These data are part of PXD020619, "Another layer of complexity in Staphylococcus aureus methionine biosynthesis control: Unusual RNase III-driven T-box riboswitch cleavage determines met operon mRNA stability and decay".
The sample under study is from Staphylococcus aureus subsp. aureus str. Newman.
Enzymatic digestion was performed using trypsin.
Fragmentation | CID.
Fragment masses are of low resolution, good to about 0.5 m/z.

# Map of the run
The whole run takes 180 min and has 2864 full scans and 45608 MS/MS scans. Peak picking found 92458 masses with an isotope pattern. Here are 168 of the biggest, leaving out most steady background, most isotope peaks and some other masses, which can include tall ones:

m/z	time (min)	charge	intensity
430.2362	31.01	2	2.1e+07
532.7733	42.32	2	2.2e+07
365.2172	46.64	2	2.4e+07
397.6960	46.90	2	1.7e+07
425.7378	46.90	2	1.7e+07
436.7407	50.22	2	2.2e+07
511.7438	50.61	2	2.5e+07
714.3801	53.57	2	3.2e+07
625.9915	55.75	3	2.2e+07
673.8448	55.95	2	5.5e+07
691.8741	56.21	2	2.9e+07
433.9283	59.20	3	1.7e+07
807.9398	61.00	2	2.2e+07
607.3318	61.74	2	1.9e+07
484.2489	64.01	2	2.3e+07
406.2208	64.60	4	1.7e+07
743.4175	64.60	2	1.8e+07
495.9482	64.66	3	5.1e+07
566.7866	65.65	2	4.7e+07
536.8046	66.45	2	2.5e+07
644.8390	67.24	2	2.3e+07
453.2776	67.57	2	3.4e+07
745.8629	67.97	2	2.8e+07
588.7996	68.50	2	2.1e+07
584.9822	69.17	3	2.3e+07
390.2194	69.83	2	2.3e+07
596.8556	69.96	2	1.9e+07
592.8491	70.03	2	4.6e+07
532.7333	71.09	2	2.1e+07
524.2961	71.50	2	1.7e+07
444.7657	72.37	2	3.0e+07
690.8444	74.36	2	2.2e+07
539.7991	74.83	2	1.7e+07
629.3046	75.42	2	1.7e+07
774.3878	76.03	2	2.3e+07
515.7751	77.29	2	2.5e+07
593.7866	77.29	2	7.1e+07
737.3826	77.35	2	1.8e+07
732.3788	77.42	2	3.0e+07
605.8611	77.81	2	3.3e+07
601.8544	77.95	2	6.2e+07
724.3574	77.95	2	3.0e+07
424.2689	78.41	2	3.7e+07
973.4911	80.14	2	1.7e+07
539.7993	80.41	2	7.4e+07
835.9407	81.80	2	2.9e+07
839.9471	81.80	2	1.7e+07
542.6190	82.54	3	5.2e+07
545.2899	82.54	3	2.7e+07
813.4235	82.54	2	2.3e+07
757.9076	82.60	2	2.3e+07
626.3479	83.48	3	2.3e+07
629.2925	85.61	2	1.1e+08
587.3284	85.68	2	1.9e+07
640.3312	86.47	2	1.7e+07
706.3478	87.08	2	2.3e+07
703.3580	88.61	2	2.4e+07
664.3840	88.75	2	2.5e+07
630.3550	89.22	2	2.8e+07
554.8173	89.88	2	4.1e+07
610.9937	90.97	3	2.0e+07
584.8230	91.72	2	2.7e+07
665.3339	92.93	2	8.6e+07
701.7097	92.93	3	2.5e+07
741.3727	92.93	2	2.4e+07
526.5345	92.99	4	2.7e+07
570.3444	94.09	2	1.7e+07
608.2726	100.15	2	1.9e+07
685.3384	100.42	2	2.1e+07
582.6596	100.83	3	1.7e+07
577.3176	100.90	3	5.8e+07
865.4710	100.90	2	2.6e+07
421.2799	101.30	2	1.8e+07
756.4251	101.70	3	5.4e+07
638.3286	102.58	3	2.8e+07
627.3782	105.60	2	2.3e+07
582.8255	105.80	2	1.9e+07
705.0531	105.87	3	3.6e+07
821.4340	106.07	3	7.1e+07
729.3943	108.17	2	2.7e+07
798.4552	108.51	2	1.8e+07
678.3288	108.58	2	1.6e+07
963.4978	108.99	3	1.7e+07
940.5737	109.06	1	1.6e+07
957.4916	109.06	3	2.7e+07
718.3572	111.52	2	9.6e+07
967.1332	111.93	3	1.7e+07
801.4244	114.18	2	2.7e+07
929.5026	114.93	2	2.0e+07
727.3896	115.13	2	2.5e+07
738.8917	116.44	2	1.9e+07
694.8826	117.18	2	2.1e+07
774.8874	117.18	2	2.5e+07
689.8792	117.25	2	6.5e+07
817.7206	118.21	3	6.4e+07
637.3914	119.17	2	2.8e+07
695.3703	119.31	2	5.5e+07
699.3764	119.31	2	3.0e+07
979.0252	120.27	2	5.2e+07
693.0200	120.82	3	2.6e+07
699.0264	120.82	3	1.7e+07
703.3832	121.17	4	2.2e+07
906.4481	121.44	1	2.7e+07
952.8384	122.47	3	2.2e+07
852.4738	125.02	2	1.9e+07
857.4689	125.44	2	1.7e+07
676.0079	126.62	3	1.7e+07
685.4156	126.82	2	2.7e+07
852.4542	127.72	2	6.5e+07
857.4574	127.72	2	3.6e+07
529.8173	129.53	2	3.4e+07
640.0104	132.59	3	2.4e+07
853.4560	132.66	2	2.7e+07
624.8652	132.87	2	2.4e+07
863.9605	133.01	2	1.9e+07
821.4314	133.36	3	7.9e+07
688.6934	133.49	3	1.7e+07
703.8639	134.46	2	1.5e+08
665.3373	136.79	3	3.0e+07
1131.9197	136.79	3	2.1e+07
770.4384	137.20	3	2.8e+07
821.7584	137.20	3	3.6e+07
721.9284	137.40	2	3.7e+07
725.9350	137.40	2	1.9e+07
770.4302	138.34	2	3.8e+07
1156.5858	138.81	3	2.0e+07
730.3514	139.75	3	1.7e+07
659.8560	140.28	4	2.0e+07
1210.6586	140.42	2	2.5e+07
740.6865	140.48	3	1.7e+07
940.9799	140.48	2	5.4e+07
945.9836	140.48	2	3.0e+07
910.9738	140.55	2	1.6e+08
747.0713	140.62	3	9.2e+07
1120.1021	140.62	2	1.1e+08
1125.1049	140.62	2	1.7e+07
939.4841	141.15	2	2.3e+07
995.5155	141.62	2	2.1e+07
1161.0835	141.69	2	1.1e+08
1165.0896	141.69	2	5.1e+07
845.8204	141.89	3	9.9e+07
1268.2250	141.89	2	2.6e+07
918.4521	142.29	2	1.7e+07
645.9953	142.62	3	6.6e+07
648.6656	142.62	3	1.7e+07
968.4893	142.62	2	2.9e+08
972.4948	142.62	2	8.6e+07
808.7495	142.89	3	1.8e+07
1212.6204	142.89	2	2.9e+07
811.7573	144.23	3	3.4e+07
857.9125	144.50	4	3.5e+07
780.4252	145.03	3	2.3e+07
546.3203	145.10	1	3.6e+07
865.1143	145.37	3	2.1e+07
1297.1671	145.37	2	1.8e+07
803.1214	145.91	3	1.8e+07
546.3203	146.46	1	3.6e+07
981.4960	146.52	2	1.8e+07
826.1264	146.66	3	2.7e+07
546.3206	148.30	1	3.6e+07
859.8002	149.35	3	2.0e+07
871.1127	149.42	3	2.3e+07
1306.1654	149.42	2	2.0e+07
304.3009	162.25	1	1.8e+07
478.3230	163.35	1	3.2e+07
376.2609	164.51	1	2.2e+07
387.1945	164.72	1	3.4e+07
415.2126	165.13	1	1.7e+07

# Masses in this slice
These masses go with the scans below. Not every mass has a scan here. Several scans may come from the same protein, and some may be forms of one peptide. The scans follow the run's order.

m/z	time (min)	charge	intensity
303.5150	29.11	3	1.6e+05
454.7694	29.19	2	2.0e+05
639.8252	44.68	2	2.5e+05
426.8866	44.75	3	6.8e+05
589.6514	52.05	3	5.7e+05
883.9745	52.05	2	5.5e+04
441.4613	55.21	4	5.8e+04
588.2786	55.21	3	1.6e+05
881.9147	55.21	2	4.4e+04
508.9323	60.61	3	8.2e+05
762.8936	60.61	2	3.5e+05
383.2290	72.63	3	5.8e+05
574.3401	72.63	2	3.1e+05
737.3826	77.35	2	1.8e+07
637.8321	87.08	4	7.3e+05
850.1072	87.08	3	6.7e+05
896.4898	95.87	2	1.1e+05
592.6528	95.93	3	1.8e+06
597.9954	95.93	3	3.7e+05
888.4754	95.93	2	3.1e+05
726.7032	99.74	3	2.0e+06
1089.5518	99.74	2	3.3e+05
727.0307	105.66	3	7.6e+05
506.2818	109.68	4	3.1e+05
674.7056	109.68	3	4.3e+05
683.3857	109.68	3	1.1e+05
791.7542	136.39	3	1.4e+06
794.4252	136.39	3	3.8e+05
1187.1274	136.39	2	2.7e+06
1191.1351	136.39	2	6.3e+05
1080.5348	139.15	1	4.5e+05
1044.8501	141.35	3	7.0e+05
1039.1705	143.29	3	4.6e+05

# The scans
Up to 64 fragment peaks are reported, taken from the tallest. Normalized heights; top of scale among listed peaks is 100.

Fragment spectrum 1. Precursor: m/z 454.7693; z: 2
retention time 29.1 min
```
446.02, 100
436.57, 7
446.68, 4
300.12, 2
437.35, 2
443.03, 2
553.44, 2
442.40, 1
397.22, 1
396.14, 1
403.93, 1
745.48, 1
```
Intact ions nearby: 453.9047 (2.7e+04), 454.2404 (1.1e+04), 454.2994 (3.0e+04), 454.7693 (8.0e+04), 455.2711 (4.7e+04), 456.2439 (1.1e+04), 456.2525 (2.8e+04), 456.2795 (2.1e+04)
Peak identities:
y3+: 397.22
parent-H2O++: 446.02
parent-NH3++: 446.68
Match: QGGLGVIHK, strong, 90%

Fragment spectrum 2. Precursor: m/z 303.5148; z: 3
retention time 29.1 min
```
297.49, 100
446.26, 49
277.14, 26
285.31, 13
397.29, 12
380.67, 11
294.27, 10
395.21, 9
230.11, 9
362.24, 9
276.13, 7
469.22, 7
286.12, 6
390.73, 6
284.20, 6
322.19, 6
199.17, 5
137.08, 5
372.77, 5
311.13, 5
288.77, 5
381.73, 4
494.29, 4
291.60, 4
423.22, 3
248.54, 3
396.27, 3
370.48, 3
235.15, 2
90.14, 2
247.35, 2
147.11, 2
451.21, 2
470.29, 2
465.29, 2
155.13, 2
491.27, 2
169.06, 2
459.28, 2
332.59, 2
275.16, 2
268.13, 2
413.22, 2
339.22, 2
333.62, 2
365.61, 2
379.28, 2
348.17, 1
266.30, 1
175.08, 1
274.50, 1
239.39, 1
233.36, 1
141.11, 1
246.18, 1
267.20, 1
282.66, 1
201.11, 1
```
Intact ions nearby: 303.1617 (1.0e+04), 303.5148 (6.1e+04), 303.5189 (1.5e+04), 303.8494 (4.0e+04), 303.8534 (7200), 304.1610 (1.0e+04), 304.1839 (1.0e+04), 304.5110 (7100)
Peak identities:
y1+: 147.11
y2+: 284.20
y3+: 397.29
y5++: 277.14
y7++: 362.24
y8++: 390.73
b5-H2O+: 395.21
parent-H2O+++: 297.49
b5-H2O+ 13C: 396.27
Match: QGGLGVIHK, very strong, 99%

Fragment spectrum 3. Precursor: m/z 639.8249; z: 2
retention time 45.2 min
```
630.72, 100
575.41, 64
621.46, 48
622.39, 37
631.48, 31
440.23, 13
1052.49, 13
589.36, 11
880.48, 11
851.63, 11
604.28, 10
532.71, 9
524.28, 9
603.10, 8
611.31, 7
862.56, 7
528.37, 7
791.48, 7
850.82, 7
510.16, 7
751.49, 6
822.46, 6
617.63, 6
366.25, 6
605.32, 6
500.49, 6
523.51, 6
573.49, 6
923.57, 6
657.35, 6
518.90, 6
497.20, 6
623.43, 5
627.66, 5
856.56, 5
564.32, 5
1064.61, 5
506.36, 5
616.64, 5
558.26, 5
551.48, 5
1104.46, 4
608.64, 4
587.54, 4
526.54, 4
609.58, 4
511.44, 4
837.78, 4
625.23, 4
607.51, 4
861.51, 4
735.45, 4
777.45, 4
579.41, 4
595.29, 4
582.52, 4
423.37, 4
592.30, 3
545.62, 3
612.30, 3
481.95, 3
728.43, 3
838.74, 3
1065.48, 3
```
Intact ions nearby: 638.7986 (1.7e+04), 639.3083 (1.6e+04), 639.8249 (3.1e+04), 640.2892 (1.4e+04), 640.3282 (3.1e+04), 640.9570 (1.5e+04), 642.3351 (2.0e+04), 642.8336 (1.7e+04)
Peak identities:
y3+: 423.37
y4+: 551.48
y5+: 622.39
y6+: 751.49
y7+: 880.48
y9++: 575.41
b4+: 528.37
b5+: 657.35
b6+: 728.43
b7+: 856.56
b9+: 1104.46
y5-H2O+: 604.28
y7-H2O+: 862.56
b4-NH3+: 511.44
parent-H2O++: 630.72
y5+ 13C: 623.43
Match: ELREEAQFTR, very strong, 99%

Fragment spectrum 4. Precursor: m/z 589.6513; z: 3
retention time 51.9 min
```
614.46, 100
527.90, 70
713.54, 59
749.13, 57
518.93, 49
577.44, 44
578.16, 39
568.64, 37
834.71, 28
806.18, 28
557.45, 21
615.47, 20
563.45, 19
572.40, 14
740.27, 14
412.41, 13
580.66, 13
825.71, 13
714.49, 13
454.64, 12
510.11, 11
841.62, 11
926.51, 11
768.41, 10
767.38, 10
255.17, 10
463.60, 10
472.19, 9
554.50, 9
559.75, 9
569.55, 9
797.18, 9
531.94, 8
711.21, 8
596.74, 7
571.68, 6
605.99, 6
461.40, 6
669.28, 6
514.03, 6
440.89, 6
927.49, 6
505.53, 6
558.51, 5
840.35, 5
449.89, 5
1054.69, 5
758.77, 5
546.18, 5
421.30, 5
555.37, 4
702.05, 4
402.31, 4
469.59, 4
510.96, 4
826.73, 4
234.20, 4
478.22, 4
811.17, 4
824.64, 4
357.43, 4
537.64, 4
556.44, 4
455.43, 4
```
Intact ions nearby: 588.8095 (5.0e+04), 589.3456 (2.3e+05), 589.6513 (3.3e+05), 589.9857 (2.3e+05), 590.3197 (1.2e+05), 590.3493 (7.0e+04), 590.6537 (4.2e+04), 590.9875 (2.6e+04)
Peak identities:
y2+: 234.20
y5+: 557.45
y6+: 614.46
y7+: 713.54
y7++: 357.43
y8+: 841.62
y8++: 421.30
y9++: 472.19
y14++: 749.13
y15++: 806.18
y16++: 834.71
b7+: 768.41
b9+: 926.51
b10+: 1054.69
b10++: 527.90
b11++: 577.44
b12++: 605.99
b15++: 767.38
b16++: 811.17
y8-H2O++: 412.41
y15-H2O++: 797.18
b10-H2O++: 518.93
b11-H2O++: 568.64
y5+ 13C: 558.51
y6+ 13C: 615.47
y7+ 13C: 714.49
b9+ 13C: 927.49
Match: VGNPREDGTQVGPIISK, very strong, 99%

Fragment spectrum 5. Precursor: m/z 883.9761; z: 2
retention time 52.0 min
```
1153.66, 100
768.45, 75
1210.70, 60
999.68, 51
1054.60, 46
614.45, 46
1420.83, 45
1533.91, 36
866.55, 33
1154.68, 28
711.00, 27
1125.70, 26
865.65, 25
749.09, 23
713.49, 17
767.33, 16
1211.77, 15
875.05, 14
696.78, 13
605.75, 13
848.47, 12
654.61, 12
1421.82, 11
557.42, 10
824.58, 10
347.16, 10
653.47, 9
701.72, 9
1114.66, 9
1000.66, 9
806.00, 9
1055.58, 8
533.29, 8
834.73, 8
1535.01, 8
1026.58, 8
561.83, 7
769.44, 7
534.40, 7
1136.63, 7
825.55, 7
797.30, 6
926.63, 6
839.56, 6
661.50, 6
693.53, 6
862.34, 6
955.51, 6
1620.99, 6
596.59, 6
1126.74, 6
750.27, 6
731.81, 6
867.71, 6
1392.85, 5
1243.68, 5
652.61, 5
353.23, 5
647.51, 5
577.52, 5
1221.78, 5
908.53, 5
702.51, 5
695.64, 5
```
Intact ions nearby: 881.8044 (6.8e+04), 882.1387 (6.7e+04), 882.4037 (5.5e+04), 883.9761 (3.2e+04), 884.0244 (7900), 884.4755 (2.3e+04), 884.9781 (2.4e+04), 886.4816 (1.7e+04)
The same neutral mass as scan 4, in a different charge state and at about the same time. Shared peaks include that scan's b9+, b10+, y5+, y6+, y7+, y14++, y15++ and y16++.
Peak identities:
y3+: 347.16
y5+: 557.42
y6+: 614.45
y7+: 713.49
y10+: 999.68
y11+: 1114.66
y12+: 1243.68
y14++: 749.09
y15++: 806.00
y16++: 834.73
b6+: 653.47
b7+: 768.45
b9+: 926.63
b10+: 1054.60
b11+: 1153.66
b12+: 1210.70
b13++: 654.61
b14+: 1420.83
b14++: 711.00
b15+: 1533.91
b16+: 1620.99
y6-H2O+: 596.59
y7-H2O+: 695.64
y8-NH3+: 824.58
b9-H2O+: 908.53
b11-NH3+: 1136.63
a10+: 1026.58
a11+: 1125.70
a14+: 1392.85
parent-H2O++: 875.05
b7+ 13C: 769.44
y10+ 13C: 1000.66
b10+ 13C: 1055.58
b11+ 13C: 1154.68
b12+ 13C: 1211.77
b14+ 13C: 1421.82
b15+ 13C: 1535.01
Match: VGNPREDGTQVGPIISK, very strong, 99%

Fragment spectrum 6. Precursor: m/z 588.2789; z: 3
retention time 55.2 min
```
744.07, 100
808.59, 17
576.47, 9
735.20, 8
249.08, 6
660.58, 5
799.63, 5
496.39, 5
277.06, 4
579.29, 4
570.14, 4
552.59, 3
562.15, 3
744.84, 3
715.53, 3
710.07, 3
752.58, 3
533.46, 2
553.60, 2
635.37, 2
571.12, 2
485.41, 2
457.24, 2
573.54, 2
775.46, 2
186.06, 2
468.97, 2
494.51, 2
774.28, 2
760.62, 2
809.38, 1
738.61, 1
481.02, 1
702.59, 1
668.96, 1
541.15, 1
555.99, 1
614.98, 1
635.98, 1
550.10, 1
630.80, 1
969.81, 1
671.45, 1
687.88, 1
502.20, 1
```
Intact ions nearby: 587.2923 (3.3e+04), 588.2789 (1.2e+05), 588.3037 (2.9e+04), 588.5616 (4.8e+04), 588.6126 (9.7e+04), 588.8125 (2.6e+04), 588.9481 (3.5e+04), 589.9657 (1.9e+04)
Peak identities:
y5+: 573.54
y7+: 775.46
y9++: 485.41
y11++: 635.37
y12++: 715.53
y13++: 744.07
y13+++: 496.39
y14++: 808.59
b2+: 277.06
b13++: 752.58
y13-H2O++: 735.20
a2+: 249.08
Match: FEGC(+57.02)YHGHSDSLLIK, very strong, 99%

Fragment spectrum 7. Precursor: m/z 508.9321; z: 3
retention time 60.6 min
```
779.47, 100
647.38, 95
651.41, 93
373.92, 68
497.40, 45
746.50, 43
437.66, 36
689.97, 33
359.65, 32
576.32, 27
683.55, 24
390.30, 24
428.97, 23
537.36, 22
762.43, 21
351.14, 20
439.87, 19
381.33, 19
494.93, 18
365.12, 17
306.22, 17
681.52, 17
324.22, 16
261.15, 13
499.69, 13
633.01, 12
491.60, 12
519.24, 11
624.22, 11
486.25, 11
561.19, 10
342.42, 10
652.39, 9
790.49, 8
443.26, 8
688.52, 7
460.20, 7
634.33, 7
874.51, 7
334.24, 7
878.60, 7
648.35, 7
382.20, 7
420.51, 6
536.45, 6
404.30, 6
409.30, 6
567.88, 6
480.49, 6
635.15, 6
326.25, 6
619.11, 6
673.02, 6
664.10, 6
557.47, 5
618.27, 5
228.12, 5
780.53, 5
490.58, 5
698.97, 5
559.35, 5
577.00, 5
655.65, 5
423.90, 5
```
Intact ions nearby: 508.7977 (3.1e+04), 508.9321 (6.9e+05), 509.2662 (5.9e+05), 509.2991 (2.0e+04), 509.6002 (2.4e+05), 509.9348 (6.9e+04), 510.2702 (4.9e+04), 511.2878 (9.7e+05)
Peak identities:
y2+: 261.15
y4+: 537.36
y5+: 651.41
y5++: 326.25
y6+: 779.47
y6++: 390.30
y7+: 878.60
y7++: 439.87
y9++: 561.19
y11++: 698.97
b3+: 404.30
b4+: 519.24
b5+: 647.38
b5++: 324.22
b6+: 746.50
b6++: 373.92
b7+: 874.51
b7++: 437.66
b8++: 494.93
b9++: 576.32
b10++: 633.01
b11++: 689.97
y5-NH3+: 634.33
y6-NH3+: 762.43
b7-H2O++: 428.97
b5+ 13C: 648.35
y5+ 13C: 652.39
y6+ 13C: 780.53
Match: KQFDQVQNYINK, very strong, 99%

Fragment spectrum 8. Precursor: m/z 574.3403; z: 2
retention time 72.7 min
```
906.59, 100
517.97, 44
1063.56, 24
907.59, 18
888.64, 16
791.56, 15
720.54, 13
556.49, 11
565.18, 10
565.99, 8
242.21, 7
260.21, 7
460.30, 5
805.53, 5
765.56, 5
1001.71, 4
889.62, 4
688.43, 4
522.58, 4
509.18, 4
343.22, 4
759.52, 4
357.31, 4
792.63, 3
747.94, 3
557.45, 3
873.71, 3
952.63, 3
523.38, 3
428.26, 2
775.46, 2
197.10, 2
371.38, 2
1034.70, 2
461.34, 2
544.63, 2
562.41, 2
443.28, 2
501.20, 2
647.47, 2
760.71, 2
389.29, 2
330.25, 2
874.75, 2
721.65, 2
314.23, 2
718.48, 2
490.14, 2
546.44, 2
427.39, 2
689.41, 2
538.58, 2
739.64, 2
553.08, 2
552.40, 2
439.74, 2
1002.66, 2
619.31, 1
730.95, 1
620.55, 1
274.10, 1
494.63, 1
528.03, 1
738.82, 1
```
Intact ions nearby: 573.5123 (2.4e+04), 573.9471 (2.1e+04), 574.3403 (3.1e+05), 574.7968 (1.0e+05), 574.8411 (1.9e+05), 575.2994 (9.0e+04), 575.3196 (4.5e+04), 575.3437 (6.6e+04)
Peak identities:
y2+: 260.21
y4+: 460.30
y6+: 720.54
y7+: 791.56
y8+: 906.59
y9+: 1034.70
y9++: 517.97
b3+: 357.31
b4+: 428.26
b6+: 688.43
b7+: 759.52
b8+: 888.64
b9+: 1001.71
y4-NH3+: 443.28
y5-NH3+: 556.49
parent-H2O++: 565.18
b6+ 13C: 689.41
y6+ 13C: 721.65
b7+ 13C: 760.71
y7+ 13C: 792.63
y8+ 13C: 907.59
b9+ 13C: 1002.66
Match: IKDAFLAELK, very strong, 99%

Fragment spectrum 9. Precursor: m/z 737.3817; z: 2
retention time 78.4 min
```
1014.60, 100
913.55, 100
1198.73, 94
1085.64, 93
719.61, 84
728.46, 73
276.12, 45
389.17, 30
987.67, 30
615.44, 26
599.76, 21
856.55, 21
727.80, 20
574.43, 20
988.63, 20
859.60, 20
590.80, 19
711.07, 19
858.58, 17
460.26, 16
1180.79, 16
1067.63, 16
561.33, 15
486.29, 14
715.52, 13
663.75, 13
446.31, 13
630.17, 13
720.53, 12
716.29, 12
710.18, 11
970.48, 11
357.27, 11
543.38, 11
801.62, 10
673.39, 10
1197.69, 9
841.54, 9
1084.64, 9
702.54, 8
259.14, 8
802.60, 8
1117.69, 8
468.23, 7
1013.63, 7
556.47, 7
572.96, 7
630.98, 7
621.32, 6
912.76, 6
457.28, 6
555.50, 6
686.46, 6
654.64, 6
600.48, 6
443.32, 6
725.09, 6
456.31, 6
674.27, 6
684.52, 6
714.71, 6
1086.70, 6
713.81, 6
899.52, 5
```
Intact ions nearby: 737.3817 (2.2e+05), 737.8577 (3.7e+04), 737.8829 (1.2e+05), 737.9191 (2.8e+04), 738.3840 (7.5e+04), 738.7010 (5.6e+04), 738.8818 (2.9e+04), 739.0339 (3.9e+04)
Peak identities: nothing assigned
Match: no reliable match

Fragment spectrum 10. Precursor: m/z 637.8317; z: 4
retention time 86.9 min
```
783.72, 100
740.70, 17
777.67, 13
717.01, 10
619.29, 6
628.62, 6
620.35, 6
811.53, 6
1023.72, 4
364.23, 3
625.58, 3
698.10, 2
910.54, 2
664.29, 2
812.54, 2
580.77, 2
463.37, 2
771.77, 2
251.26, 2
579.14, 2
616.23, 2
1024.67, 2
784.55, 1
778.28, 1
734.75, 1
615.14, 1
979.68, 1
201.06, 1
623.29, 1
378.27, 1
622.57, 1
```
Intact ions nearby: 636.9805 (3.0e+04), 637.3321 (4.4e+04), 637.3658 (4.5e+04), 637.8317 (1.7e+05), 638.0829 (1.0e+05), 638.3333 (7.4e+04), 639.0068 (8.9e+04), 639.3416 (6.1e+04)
Peak identities:
y18+++: 664.29
y19+++: 698.10
y20+++: 717.01
y21+++: 740.70
y22+++: 783.72
Match: SIEAGTVEINEAGRKPDLPFGGYK, strong, 90%

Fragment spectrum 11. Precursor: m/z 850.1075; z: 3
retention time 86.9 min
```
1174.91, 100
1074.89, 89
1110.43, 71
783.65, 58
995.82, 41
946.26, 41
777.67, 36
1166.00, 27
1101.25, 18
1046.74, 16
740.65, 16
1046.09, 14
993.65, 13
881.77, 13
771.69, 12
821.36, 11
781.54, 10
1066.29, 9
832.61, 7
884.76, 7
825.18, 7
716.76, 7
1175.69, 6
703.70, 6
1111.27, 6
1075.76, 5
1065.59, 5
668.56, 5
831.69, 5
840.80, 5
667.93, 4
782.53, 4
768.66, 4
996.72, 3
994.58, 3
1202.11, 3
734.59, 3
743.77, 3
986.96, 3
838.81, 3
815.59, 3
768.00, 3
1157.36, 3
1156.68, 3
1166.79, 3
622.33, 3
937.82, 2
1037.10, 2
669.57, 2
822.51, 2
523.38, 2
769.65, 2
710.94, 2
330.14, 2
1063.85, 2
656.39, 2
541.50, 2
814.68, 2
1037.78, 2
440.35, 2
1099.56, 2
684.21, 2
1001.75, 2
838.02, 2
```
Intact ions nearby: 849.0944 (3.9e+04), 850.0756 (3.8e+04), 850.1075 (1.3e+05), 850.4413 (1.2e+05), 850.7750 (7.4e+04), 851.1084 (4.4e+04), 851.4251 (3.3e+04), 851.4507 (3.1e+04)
Peak identities:
y7+: 781.54
y9+: 993.65
y12++: 667.93
y14++: 768.00
y16++: 881.77
y17++: 946.26
y18++: 995.82
y19++: 1046.09
y20++: 1074.89
y21++: 1110.43
y21+++: 740.65
y22++: 1174.91
y22+++: 783.65
y23+++: 821.36
b3+: 330.14
y21-H2O++: 1101.25
y22-H2O++ or y22-NH3++: 1166.00
y7+ 13C: 782.53
y9+ 13C: 994.58
Match: SIEAGTVEINEAGRKPDLPFGGYK, very strong, 99%

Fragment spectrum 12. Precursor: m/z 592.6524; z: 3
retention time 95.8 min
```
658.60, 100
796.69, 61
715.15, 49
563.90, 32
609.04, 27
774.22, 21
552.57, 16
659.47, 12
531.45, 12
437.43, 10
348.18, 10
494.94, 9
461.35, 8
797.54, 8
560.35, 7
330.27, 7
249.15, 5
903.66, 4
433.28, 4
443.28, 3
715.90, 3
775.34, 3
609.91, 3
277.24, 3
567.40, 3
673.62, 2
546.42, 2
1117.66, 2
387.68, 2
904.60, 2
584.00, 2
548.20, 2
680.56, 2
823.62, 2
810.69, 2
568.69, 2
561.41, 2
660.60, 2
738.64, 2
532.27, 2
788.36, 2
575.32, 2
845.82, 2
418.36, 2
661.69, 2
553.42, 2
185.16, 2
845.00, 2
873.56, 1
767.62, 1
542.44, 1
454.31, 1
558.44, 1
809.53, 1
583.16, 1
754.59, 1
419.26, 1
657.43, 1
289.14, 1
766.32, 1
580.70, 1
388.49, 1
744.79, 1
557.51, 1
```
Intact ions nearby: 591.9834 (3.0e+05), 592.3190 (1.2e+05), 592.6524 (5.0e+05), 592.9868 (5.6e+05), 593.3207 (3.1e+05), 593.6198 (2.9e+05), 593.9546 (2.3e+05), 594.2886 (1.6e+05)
Peak identities:
y5+: 546.42
y6+: 659.47
y7++: 387.68
y8+: 873.56
y8++: 437.43
y9++: 494.94
y10++: 552.57
y11++: 609.04
y12++: 658.60
y13++: 715.15
y14++: 796.69
y14+++: 531.45
y15+++: 563.90
b3+: 348.18
b4+: 461.35
b5+: 560.35
b10+: 1117.66
b5+ 13C: 561.41
y6+ 13C: 660.60
Match: SPYIVLDDVDIKEAAK, very strong, 99%

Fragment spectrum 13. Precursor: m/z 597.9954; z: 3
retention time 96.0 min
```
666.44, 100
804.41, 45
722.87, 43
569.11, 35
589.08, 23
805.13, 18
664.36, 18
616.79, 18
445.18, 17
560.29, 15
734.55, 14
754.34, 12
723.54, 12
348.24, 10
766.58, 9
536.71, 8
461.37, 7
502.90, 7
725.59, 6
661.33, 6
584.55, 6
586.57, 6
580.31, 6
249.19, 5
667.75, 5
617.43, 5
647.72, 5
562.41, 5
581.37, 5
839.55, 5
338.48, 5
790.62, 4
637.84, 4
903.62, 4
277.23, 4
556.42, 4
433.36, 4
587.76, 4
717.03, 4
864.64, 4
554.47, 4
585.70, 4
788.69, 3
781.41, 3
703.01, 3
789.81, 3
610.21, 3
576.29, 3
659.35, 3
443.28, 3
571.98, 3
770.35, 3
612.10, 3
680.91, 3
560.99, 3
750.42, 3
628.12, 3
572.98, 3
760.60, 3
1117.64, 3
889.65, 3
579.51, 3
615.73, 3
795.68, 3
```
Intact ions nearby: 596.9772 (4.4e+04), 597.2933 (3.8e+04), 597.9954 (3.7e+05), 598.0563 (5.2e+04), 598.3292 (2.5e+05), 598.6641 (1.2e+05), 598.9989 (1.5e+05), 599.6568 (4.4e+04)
Against scan 12, the neutral mass is about 16.03 Da heavier. The peaks in common include scan 12's b3+, b4+ and b10+. Moved by the same mass, divided by the ion's charge: scan 12's y5+ to 562.41, y8+ to 889.65, y9++ to 502.90, y11++ to 616.79, y12++ to 666.44.
Peak identities:
y5+: 562.41
y7+: 790.62
y8+: 889.65
y9++: 502.90
y11++: 616.79
y12++: 666.44
y13++: 722.87
y14++: 804.41
y15+++: 569.11
b3+: 348.24
b4+: 461.37
b8+: 903.62
b10+: 1117.64
b5+ or y10++: 560.29
Match: SPYIVLDDVDIK(+8.01)EAAK(+8.01), very strong, 99%

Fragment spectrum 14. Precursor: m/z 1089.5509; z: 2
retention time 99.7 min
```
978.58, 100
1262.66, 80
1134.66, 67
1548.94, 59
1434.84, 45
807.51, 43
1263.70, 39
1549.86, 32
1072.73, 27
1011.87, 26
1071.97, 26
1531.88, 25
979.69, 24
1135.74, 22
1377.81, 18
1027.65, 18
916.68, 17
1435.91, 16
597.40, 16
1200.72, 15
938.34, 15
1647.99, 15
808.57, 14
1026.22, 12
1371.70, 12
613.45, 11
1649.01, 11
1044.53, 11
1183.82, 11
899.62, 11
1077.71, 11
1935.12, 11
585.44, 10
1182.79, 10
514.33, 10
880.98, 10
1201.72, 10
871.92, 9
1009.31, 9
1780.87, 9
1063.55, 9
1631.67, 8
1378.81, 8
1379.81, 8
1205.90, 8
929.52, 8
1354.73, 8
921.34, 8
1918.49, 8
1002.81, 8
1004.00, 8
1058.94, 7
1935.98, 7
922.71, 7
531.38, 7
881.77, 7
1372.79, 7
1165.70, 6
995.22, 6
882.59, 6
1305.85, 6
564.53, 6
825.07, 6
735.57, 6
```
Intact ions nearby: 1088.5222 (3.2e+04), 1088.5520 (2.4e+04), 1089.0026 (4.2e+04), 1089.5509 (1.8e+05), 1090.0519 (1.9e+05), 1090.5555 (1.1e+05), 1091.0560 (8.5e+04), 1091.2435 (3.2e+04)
Peak identities:
y5+: 597.40
y7+: 807.51
y9+: 978.58
y10+: 1077.71
y11+: 1134.66
y12+: 1205.90
y13+: 1262.66
y14+: 1377.81
y15+: 1434.84
y16+: 1548.94
y17+: 1647.99
y18++: 880.98
y19++: 938.34
y20++: 1011.87
b5+: 531.38
b9+: 916.68
b11+: 1044.53
b13+: 1200.72
b15+: 1371.70
b20+: 1935.12
y16-NH3+: 1531.88
y20-H2O++: 1002.81
b5-NH3+: 514.33
b6-NH3+: 613.45
b9-NH3+: 899.62
b11-NH3+: 1027.65
b13-H2O+: 1182.79
b15-NH3+: 1354.73
b19-NH3+: 1780.87
y7+ 13C: 808.57
y9+ 13C: 979.69
y11+ 13C: 1135.74
b13+ 13C: 1201.72
y13+ 13C: 1263.70
b15+ 13C: 1372.79
y14+ 13C: 1378.81
y15+ 13C: 1435.91
y16+ 13C: 1549.86
y17+ 13C: 1649.01
b20+ 13C: 1935.98
Match: GVFNLVNGDGAGVGNPLSEHPK, very strong, 99%

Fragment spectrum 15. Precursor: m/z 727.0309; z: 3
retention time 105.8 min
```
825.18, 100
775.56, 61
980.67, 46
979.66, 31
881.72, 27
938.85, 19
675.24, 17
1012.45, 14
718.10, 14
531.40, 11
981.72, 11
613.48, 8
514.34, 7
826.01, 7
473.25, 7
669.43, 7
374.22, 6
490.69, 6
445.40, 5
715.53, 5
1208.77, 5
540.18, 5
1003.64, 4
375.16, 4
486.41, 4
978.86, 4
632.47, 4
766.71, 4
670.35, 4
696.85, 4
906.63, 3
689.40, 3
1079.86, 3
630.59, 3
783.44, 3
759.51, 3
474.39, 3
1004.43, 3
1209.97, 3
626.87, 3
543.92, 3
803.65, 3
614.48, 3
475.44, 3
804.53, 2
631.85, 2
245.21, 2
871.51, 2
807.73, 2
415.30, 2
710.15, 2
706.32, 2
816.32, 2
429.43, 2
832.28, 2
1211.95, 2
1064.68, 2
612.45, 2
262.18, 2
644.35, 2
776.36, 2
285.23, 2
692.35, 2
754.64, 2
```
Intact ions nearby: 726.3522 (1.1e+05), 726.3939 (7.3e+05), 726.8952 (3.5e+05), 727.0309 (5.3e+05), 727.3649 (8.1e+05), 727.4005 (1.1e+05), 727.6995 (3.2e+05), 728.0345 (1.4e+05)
Peak identities:
y13++: 631.85
y14++: 689.40
y15++: 718.10
y16++: 775.56
y17++: 825.18
y18++: 881.72
y19++: 938.85
y20++: 1012.45
y20+++: 675.24
b5+: 531.40
y6-H2O+: 692.35
b6-H2O+: 612.45
Match: GVFNLVN(+0.98)GDGAGVGNPLSEHPK, moderate, 70%; GVFNLVNGDGAGVGN(+0.98)PLSEHPK, very weak, 25%

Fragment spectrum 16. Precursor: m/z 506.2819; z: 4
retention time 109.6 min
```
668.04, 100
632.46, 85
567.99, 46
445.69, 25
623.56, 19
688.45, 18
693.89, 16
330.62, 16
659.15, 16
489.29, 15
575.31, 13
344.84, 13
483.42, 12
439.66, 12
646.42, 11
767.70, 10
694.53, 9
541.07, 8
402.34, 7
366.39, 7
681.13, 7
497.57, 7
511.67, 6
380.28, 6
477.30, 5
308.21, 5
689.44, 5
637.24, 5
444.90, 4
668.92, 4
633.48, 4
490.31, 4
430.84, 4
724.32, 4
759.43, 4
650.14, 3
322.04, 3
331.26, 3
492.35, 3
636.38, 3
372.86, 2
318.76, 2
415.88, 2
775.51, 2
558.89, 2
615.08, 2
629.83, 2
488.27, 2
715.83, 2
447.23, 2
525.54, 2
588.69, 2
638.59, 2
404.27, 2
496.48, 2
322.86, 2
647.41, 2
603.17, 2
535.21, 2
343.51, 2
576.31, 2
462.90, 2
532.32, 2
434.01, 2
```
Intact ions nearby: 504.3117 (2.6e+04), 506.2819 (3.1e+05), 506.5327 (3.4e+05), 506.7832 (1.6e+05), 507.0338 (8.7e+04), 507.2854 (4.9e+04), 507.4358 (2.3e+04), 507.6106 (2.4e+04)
Peak identities:
y3+: 402.34
y4+: 489.29
y5+: 636.38
y9++: 567.99
y10++: 632.46
y11++: 668.04
y11+++: 445.69
y12+++: 483.42
b5+: 575.31
b6+: 688.45
b6++: 344.84
b7+: 759.43
b12++: 693.89
b13++: 767.70
y10-H2O++: 623.56
y4+ 13C: 490.31
b5+ 13C: 576.31
b6+ 13C: 689.44
Match: IKDAFLAELKEQFSQVR, very strong, 99%

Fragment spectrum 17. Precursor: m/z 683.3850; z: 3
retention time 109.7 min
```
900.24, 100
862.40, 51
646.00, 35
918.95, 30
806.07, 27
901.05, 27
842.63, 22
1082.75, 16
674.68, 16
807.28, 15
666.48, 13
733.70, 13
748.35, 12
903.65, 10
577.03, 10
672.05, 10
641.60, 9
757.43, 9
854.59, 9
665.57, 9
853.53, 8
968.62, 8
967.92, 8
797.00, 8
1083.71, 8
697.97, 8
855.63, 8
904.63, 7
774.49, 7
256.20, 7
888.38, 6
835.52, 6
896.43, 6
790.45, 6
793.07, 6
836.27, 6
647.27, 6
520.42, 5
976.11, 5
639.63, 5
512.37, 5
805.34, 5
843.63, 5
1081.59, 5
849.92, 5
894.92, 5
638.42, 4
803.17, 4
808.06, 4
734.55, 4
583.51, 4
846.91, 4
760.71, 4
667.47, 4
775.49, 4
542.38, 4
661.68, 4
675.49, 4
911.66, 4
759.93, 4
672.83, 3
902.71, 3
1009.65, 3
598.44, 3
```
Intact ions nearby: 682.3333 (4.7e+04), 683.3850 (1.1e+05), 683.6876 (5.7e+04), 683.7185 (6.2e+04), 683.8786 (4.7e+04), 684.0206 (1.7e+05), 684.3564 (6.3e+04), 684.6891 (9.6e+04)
Peak identities:
y6+: 774.49
y7+: 903.65
y8++: 520.42
y9++: 577.03
y10++: 641.60
y12++: 733.70
y14++: 842.63
y15++: 900.24
y16++: 967.92
y16+++: 646.00
b8+: 896.43
b9+: 1009.65
y6-NH3+: 757.43
y7+ 13C: 904.63
Match: IK(+8.01)DAFLAELK(+8.01)EQFSQVR(+10.01), very strong, 99%

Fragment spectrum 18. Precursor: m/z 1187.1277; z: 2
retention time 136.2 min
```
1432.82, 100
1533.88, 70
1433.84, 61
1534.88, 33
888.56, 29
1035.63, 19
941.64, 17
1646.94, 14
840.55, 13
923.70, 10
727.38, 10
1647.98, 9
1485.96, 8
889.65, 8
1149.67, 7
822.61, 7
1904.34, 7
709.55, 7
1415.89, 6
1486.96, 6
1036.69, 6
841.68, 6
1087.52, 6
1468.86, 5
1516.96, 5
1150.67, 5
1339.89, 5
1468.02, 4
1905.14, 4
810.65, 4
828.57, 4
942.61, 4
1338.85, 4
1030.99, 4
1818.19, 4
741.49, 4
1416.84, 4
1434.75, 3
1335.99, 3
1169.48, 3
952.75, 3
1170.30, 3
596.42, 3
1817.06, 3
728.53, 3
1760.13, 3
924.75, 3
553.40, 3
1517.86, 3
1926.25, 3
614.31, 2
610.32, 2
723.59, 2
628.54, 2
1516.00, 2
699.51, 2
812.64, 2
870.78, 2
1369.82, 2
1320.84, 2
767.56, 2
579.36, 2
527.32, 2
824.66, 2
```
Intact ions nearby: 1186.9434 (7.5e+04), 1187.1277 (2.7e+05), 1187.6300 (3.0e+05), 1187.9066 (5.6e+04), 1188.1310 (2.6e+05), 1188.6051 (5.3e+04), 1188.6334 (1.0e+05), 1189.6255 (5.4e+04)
Peak identities:
y8+: 888.56
y9+: 1035.63
y10+: 1149.67
y12+: 1432.82
y13+: 1533.88
y13++: 767.56
y14+: 1646.94
y15+: 1760.13
y16+: 1817.06
y17++: 952.75
b7+: 614.31
b8+: 727.38
b9+: 840.55
b10+: 941.64
b13+: 1338.85
b14+: 1485.96
b7-H2O+: 596.42
b8-H2O+: 709.55
b9-H2O+: 822.61
b10-H2O+: 923.70
b13-H2O+: 1320.84
b14-NH3+: 1468.86
a8+: 699.51
a9+: 812.64
b8+ 13C: 728.53
b9+ 13C: 841.68
y8+ 13C: 889.65
b10-H2O+ 13C: 924.75
b10+ 13C: 942.61
y9+ 13C: 1036.69
y10+ 13C: 1150.67
y12+ 13C: 1433.84
b14+ 13C: 1486.96
y13+ 13C: 1534.88
y14+ 13C: 1647.98
y16+ 13C: 1818.19
Match: EAIGVSGLITPWNFPTNQTSLK, very strong, 99%

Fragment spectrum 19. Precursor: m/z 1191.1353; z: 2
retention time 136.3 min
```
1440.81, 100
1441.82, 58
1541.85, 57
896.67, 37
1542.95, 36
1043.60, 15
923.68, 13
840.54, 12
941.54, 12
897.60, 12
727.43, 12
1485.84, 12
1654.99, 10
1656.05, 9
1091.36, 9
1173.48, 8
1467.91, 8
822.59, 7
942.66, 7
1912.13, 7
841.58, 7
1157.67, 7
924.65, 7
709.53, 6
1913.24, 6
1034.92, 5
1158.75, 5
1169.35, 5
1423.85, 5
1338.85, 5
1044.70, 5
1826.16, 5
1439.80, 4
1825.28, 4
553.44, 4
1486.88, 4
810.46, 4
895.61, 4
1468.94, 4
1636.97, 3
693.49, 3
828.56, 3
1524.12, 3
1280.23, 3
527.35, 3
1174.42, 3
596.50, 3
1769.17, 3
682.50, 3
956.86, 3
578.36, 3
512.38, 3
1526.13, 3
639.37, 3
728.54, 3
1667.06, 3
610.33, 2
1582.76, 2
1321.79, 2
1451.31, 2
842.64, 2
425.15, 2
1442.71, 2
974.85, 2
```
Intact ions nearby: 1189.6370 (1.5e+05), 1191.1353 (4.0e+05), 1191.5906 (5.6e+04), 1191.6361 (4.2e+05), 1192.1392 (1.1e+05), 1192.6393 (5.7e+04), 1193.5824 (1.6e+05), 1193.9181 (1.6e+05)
Relative to scan 18, this peptide measures about 8.02 Da heavier. Recurring here: scan 18's b8+, b9+, b10+, b13+ and b14+. Moved by the same mass: scan 18's y8+ to 896.67, y9+ to 1043.60, y10+ to 1157.67, y12+ to 1440.81, y13+ to 1541.85.
Peak identities:
y8+: 896.67
y9+: 1043.60
y10+: 1157.67
y12+: 1440.81
y13+: 1541.85
y14+: 1654.99
y17+: 1912.13
y20++: 1091.36
b8+: 727.43
b9+: 840.54
b10+: 941.54
b13+: 1338.85
b14+: 1485.84
b15+: 1582.76
y12-NH3+: 1423.85
y14-H2O+: 1636.97
b7-H2O+: 596.50
b8-H2O+: 709.53
b9-H2O+: 822.59
b10-H2O+: 923.68
b13-NH3+: 1321.79
b14-H2O+: 1467.91
b8+ 13C: 728.54
b9+ 13C: 841.58
y8+ 13C: 897.60
b10-H2O+ 13C: 924.65
b10+ 13C: 942.66
y9+ 13C: 1044.70
y10+ 13C: 1158.75
y12+ 13C: 1441.82
b14+ 13C: 1486.88
y13+ 13C: 1542.95
y14+ 13C: 1656.05
y17+ 13C: 1913.24
Match: EAIGVSGLITPWNFPTNQTSLK(+8.01), very strong, 99%

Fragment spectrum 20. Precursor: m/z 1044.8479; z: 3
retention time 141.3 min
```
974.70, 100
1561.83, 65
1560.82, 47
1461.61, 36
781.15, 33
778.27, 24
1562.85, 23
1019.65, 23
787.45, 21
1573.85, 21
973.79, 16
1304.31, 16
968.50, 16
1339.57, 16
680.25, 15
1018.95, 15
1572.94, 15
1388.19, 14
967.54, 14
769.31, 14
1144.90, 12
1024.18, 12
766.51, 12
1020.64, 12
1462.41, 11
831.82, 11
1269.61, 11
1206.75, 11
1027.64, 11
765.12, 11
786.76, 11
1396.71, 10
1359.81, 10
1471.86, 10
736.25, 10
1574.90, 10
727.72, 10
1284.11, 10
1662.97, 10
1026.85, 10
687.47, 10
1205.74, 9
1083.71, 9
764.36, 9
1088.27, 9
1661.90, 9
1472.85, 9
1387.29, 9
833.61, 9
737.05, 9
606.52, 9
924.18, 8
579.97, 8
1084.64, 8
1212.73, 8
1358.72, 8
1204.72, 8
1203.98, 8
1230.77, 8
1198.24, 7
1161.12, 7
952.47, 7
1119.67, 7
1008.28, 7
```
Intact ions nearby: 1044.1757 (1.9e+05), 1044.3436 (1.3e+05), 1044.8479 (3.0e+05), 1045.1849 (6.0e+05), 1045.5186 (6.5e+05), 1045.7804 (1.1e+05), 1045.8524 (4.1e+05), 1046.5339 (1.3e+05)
Peak identities:
y9+: 1019.65
y11+: 1205.74
y14+: 1560.82
y14++: 781.15
y15+: 1661.90
y15++: 831.82
y19++: 1083.71
b7+: 766.51
b9+: 967.54
b11++: 606.52
b12+: 1358.72
b13+: 1471.86
b14+: 1572.94
b18++: 1008.28
b21++: 1203.98
b26++: 1461.61
y17-H2O++: 952.47
y9+ 13C: 1020.64
b13+ 13C: 1472.85
y15+ 13C: 1662.97
Match: R(+10.01)SENGVISNPFFLTPEESVYEAEALMGK(+8.01), strong, 90%

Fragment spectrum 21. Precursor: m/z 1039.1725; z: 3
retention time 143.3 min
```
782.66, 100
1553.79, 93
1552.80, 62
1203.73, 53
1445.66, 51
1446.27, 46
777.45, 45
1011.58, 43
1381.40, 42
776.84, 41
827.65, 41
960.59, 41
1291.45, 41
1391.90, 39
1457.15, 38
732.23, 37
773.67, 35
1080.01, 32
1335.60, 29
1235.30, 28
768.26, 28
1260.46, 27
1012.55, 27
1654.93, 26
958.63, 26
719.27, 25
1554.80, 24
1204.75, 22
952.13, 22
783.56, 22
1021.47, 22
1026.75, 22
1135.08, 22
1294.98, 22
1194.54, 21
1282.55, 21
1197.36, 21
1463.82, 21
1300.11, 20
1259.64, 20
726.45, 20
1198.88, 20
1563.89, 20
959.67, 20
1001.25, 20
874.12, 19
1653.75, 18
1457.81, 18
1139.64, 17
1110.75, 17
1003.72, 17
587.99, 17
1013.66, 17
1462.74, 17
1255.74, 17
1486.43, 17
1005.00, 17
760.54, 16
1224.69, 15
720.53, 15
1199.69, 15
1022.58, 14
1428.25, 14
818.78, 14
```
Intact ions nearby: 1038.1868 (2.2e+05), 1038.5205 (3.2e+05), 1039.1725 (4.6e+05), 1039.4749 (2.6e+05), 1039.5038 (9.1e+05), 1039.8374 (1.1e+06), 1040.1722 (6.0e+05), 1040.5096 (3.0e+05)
Peak identities:
y7+: 719.27
y9+: 1011.58
y10+: 1110.75
y14+: 1552.80
y14++: 776.84
y15+: 1653.75
y15++: 827.65
y19++: 1080.01
b9+: 958.63
b13+: 1462.74
b13++: 732.23
b14+: 1563.89
b14++: 782.66
b18++: 1003.72
b26++: 1457.15
b14-H2O++: 773.67
b9+ 13C: 959.67
y9+ 13C: 1012.55
Match: RSEN(+0.98)GVISNPFFLTPEESVYEAEALMGK, weak, 60%; RSENGVISN(+0.98)PFFLTPEESVYEAEALMGK, very weak, 10%; something unlisted, very weak, 30%

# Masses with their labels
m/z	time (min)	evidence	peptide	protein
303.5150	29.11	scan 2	QGGLGVIHK	guaB
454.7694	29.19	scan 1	QGGLGVIHK	guaB
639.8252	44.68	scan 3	ELREEAQFTR	guaB
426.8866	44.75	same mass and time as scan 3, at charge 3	ELREEAQFTR	guaB
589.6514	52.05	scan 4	VGNPREDGTQVGPIISK	SAV2122
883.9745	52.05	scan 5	VGNPREDGTQVGPIISK	SAV2122
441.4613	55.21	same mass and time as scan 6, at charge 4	FEGC(+57.02)YHGHSDSLLIK	hemL1
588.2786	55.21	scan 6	FEGC(+57.02)YHGHSDSLLIK	hemL1
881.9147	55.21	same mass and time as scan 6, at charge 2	FEGC(+57.02)YHGHSDSLLIK	hemL1
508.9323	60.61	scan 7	KQFDQVQNYINK	SAV2122
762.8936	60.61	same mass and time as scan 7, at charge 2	KQFDQVQNYINK	SAV2122
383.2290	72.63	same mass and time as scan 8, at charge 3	IKDAFLAELK	SAV2122
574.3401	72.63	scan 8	IKDAFLAELK	SAV2122
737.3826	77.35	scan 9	no label	-
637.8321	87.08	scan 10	SIEAGTVEINEAGRKPDLPFGGYK	SAV2122
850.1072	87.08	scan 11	SIEAGTVEINEAGRKPDLPFGGYK	SAV2122
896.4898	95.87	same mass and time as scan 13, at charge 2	SPYIVLDDVDIK(+8.01)EAAK(+8.01)	SAV2122
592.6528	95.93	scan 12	SPYIVLDDVDIKEAAK	SAV2122
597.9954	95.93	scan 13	SPYIVLDDVDIK(+8.01)EAAK(+8.01)	SAV2122
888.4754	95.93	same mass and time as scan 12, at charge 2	SPYIVLDDVDIKEAAK	SAV2122
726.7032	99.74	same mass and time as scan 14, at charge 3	GVFNLVNGDGAGVGNPLSEHPK	SAV2122
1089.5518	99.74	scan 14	GVFNLVNGDGAGVGNPLSEHPK	SAV2122
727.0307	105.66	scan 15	GVFNLVN(+0.98)GDGAGVGNPLSEHPK (site uncertain)	SAV2122
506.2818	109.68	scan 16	IKDAFLAELKEQFSQVR	SAV2122
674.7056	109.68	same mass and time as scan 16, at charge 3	IKDAFLAELKEQFSQVR	SAV2122
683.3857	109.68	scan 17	IK(+8.01)DAFLAELK(+8.01)EQFSQVR(+10.01)	SAV2122
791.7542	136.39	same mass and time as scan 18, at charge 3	EAIGVSGLITPWNFPTNQTSLK	SAV2122
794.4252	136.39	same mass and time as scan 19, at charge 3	EAIGVSGLITPWNFPTNQTSLK(+8.01)	SAV2122
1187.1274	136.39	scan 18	EAIGVSGLITPWNFPTNQTSLK	SAV2122
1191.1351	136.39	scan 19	EAIGVSGLITPWNFPTNQTSLK(+8.01)	SAV2122
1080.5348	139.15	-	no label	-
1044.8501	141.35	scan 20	R(+10.01)SENGVISNPFFLTPEESVYEAEALMGK(+8.01)	guaB
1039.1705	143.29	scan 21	RSEN(+0.98)GVISNPFFLTPEESVYEAEALMGK (uncertain)	guaB, if the peptide is right

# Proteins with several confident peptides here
- Scans 1, 2, 3 and 20: 3 peptides of Inosine-5'-monophosphate dehydrogenase (guaB, P65169). These scans cover residues 66-74, 90-117 and 454-463 of its 488 residues. Scan 21 may belong here too.
- Scans 4, 5, 7, 8, 10, 11, 12, 13, 14, 15, 16, 17, 18 and 19: 8 peptides of Putative aldehyde dehydrogenase (SAV2122, Q99SD6). These scans cover residues 135-156, 194-215, 250-265, 291-336 and 425-448 of its 475 residues.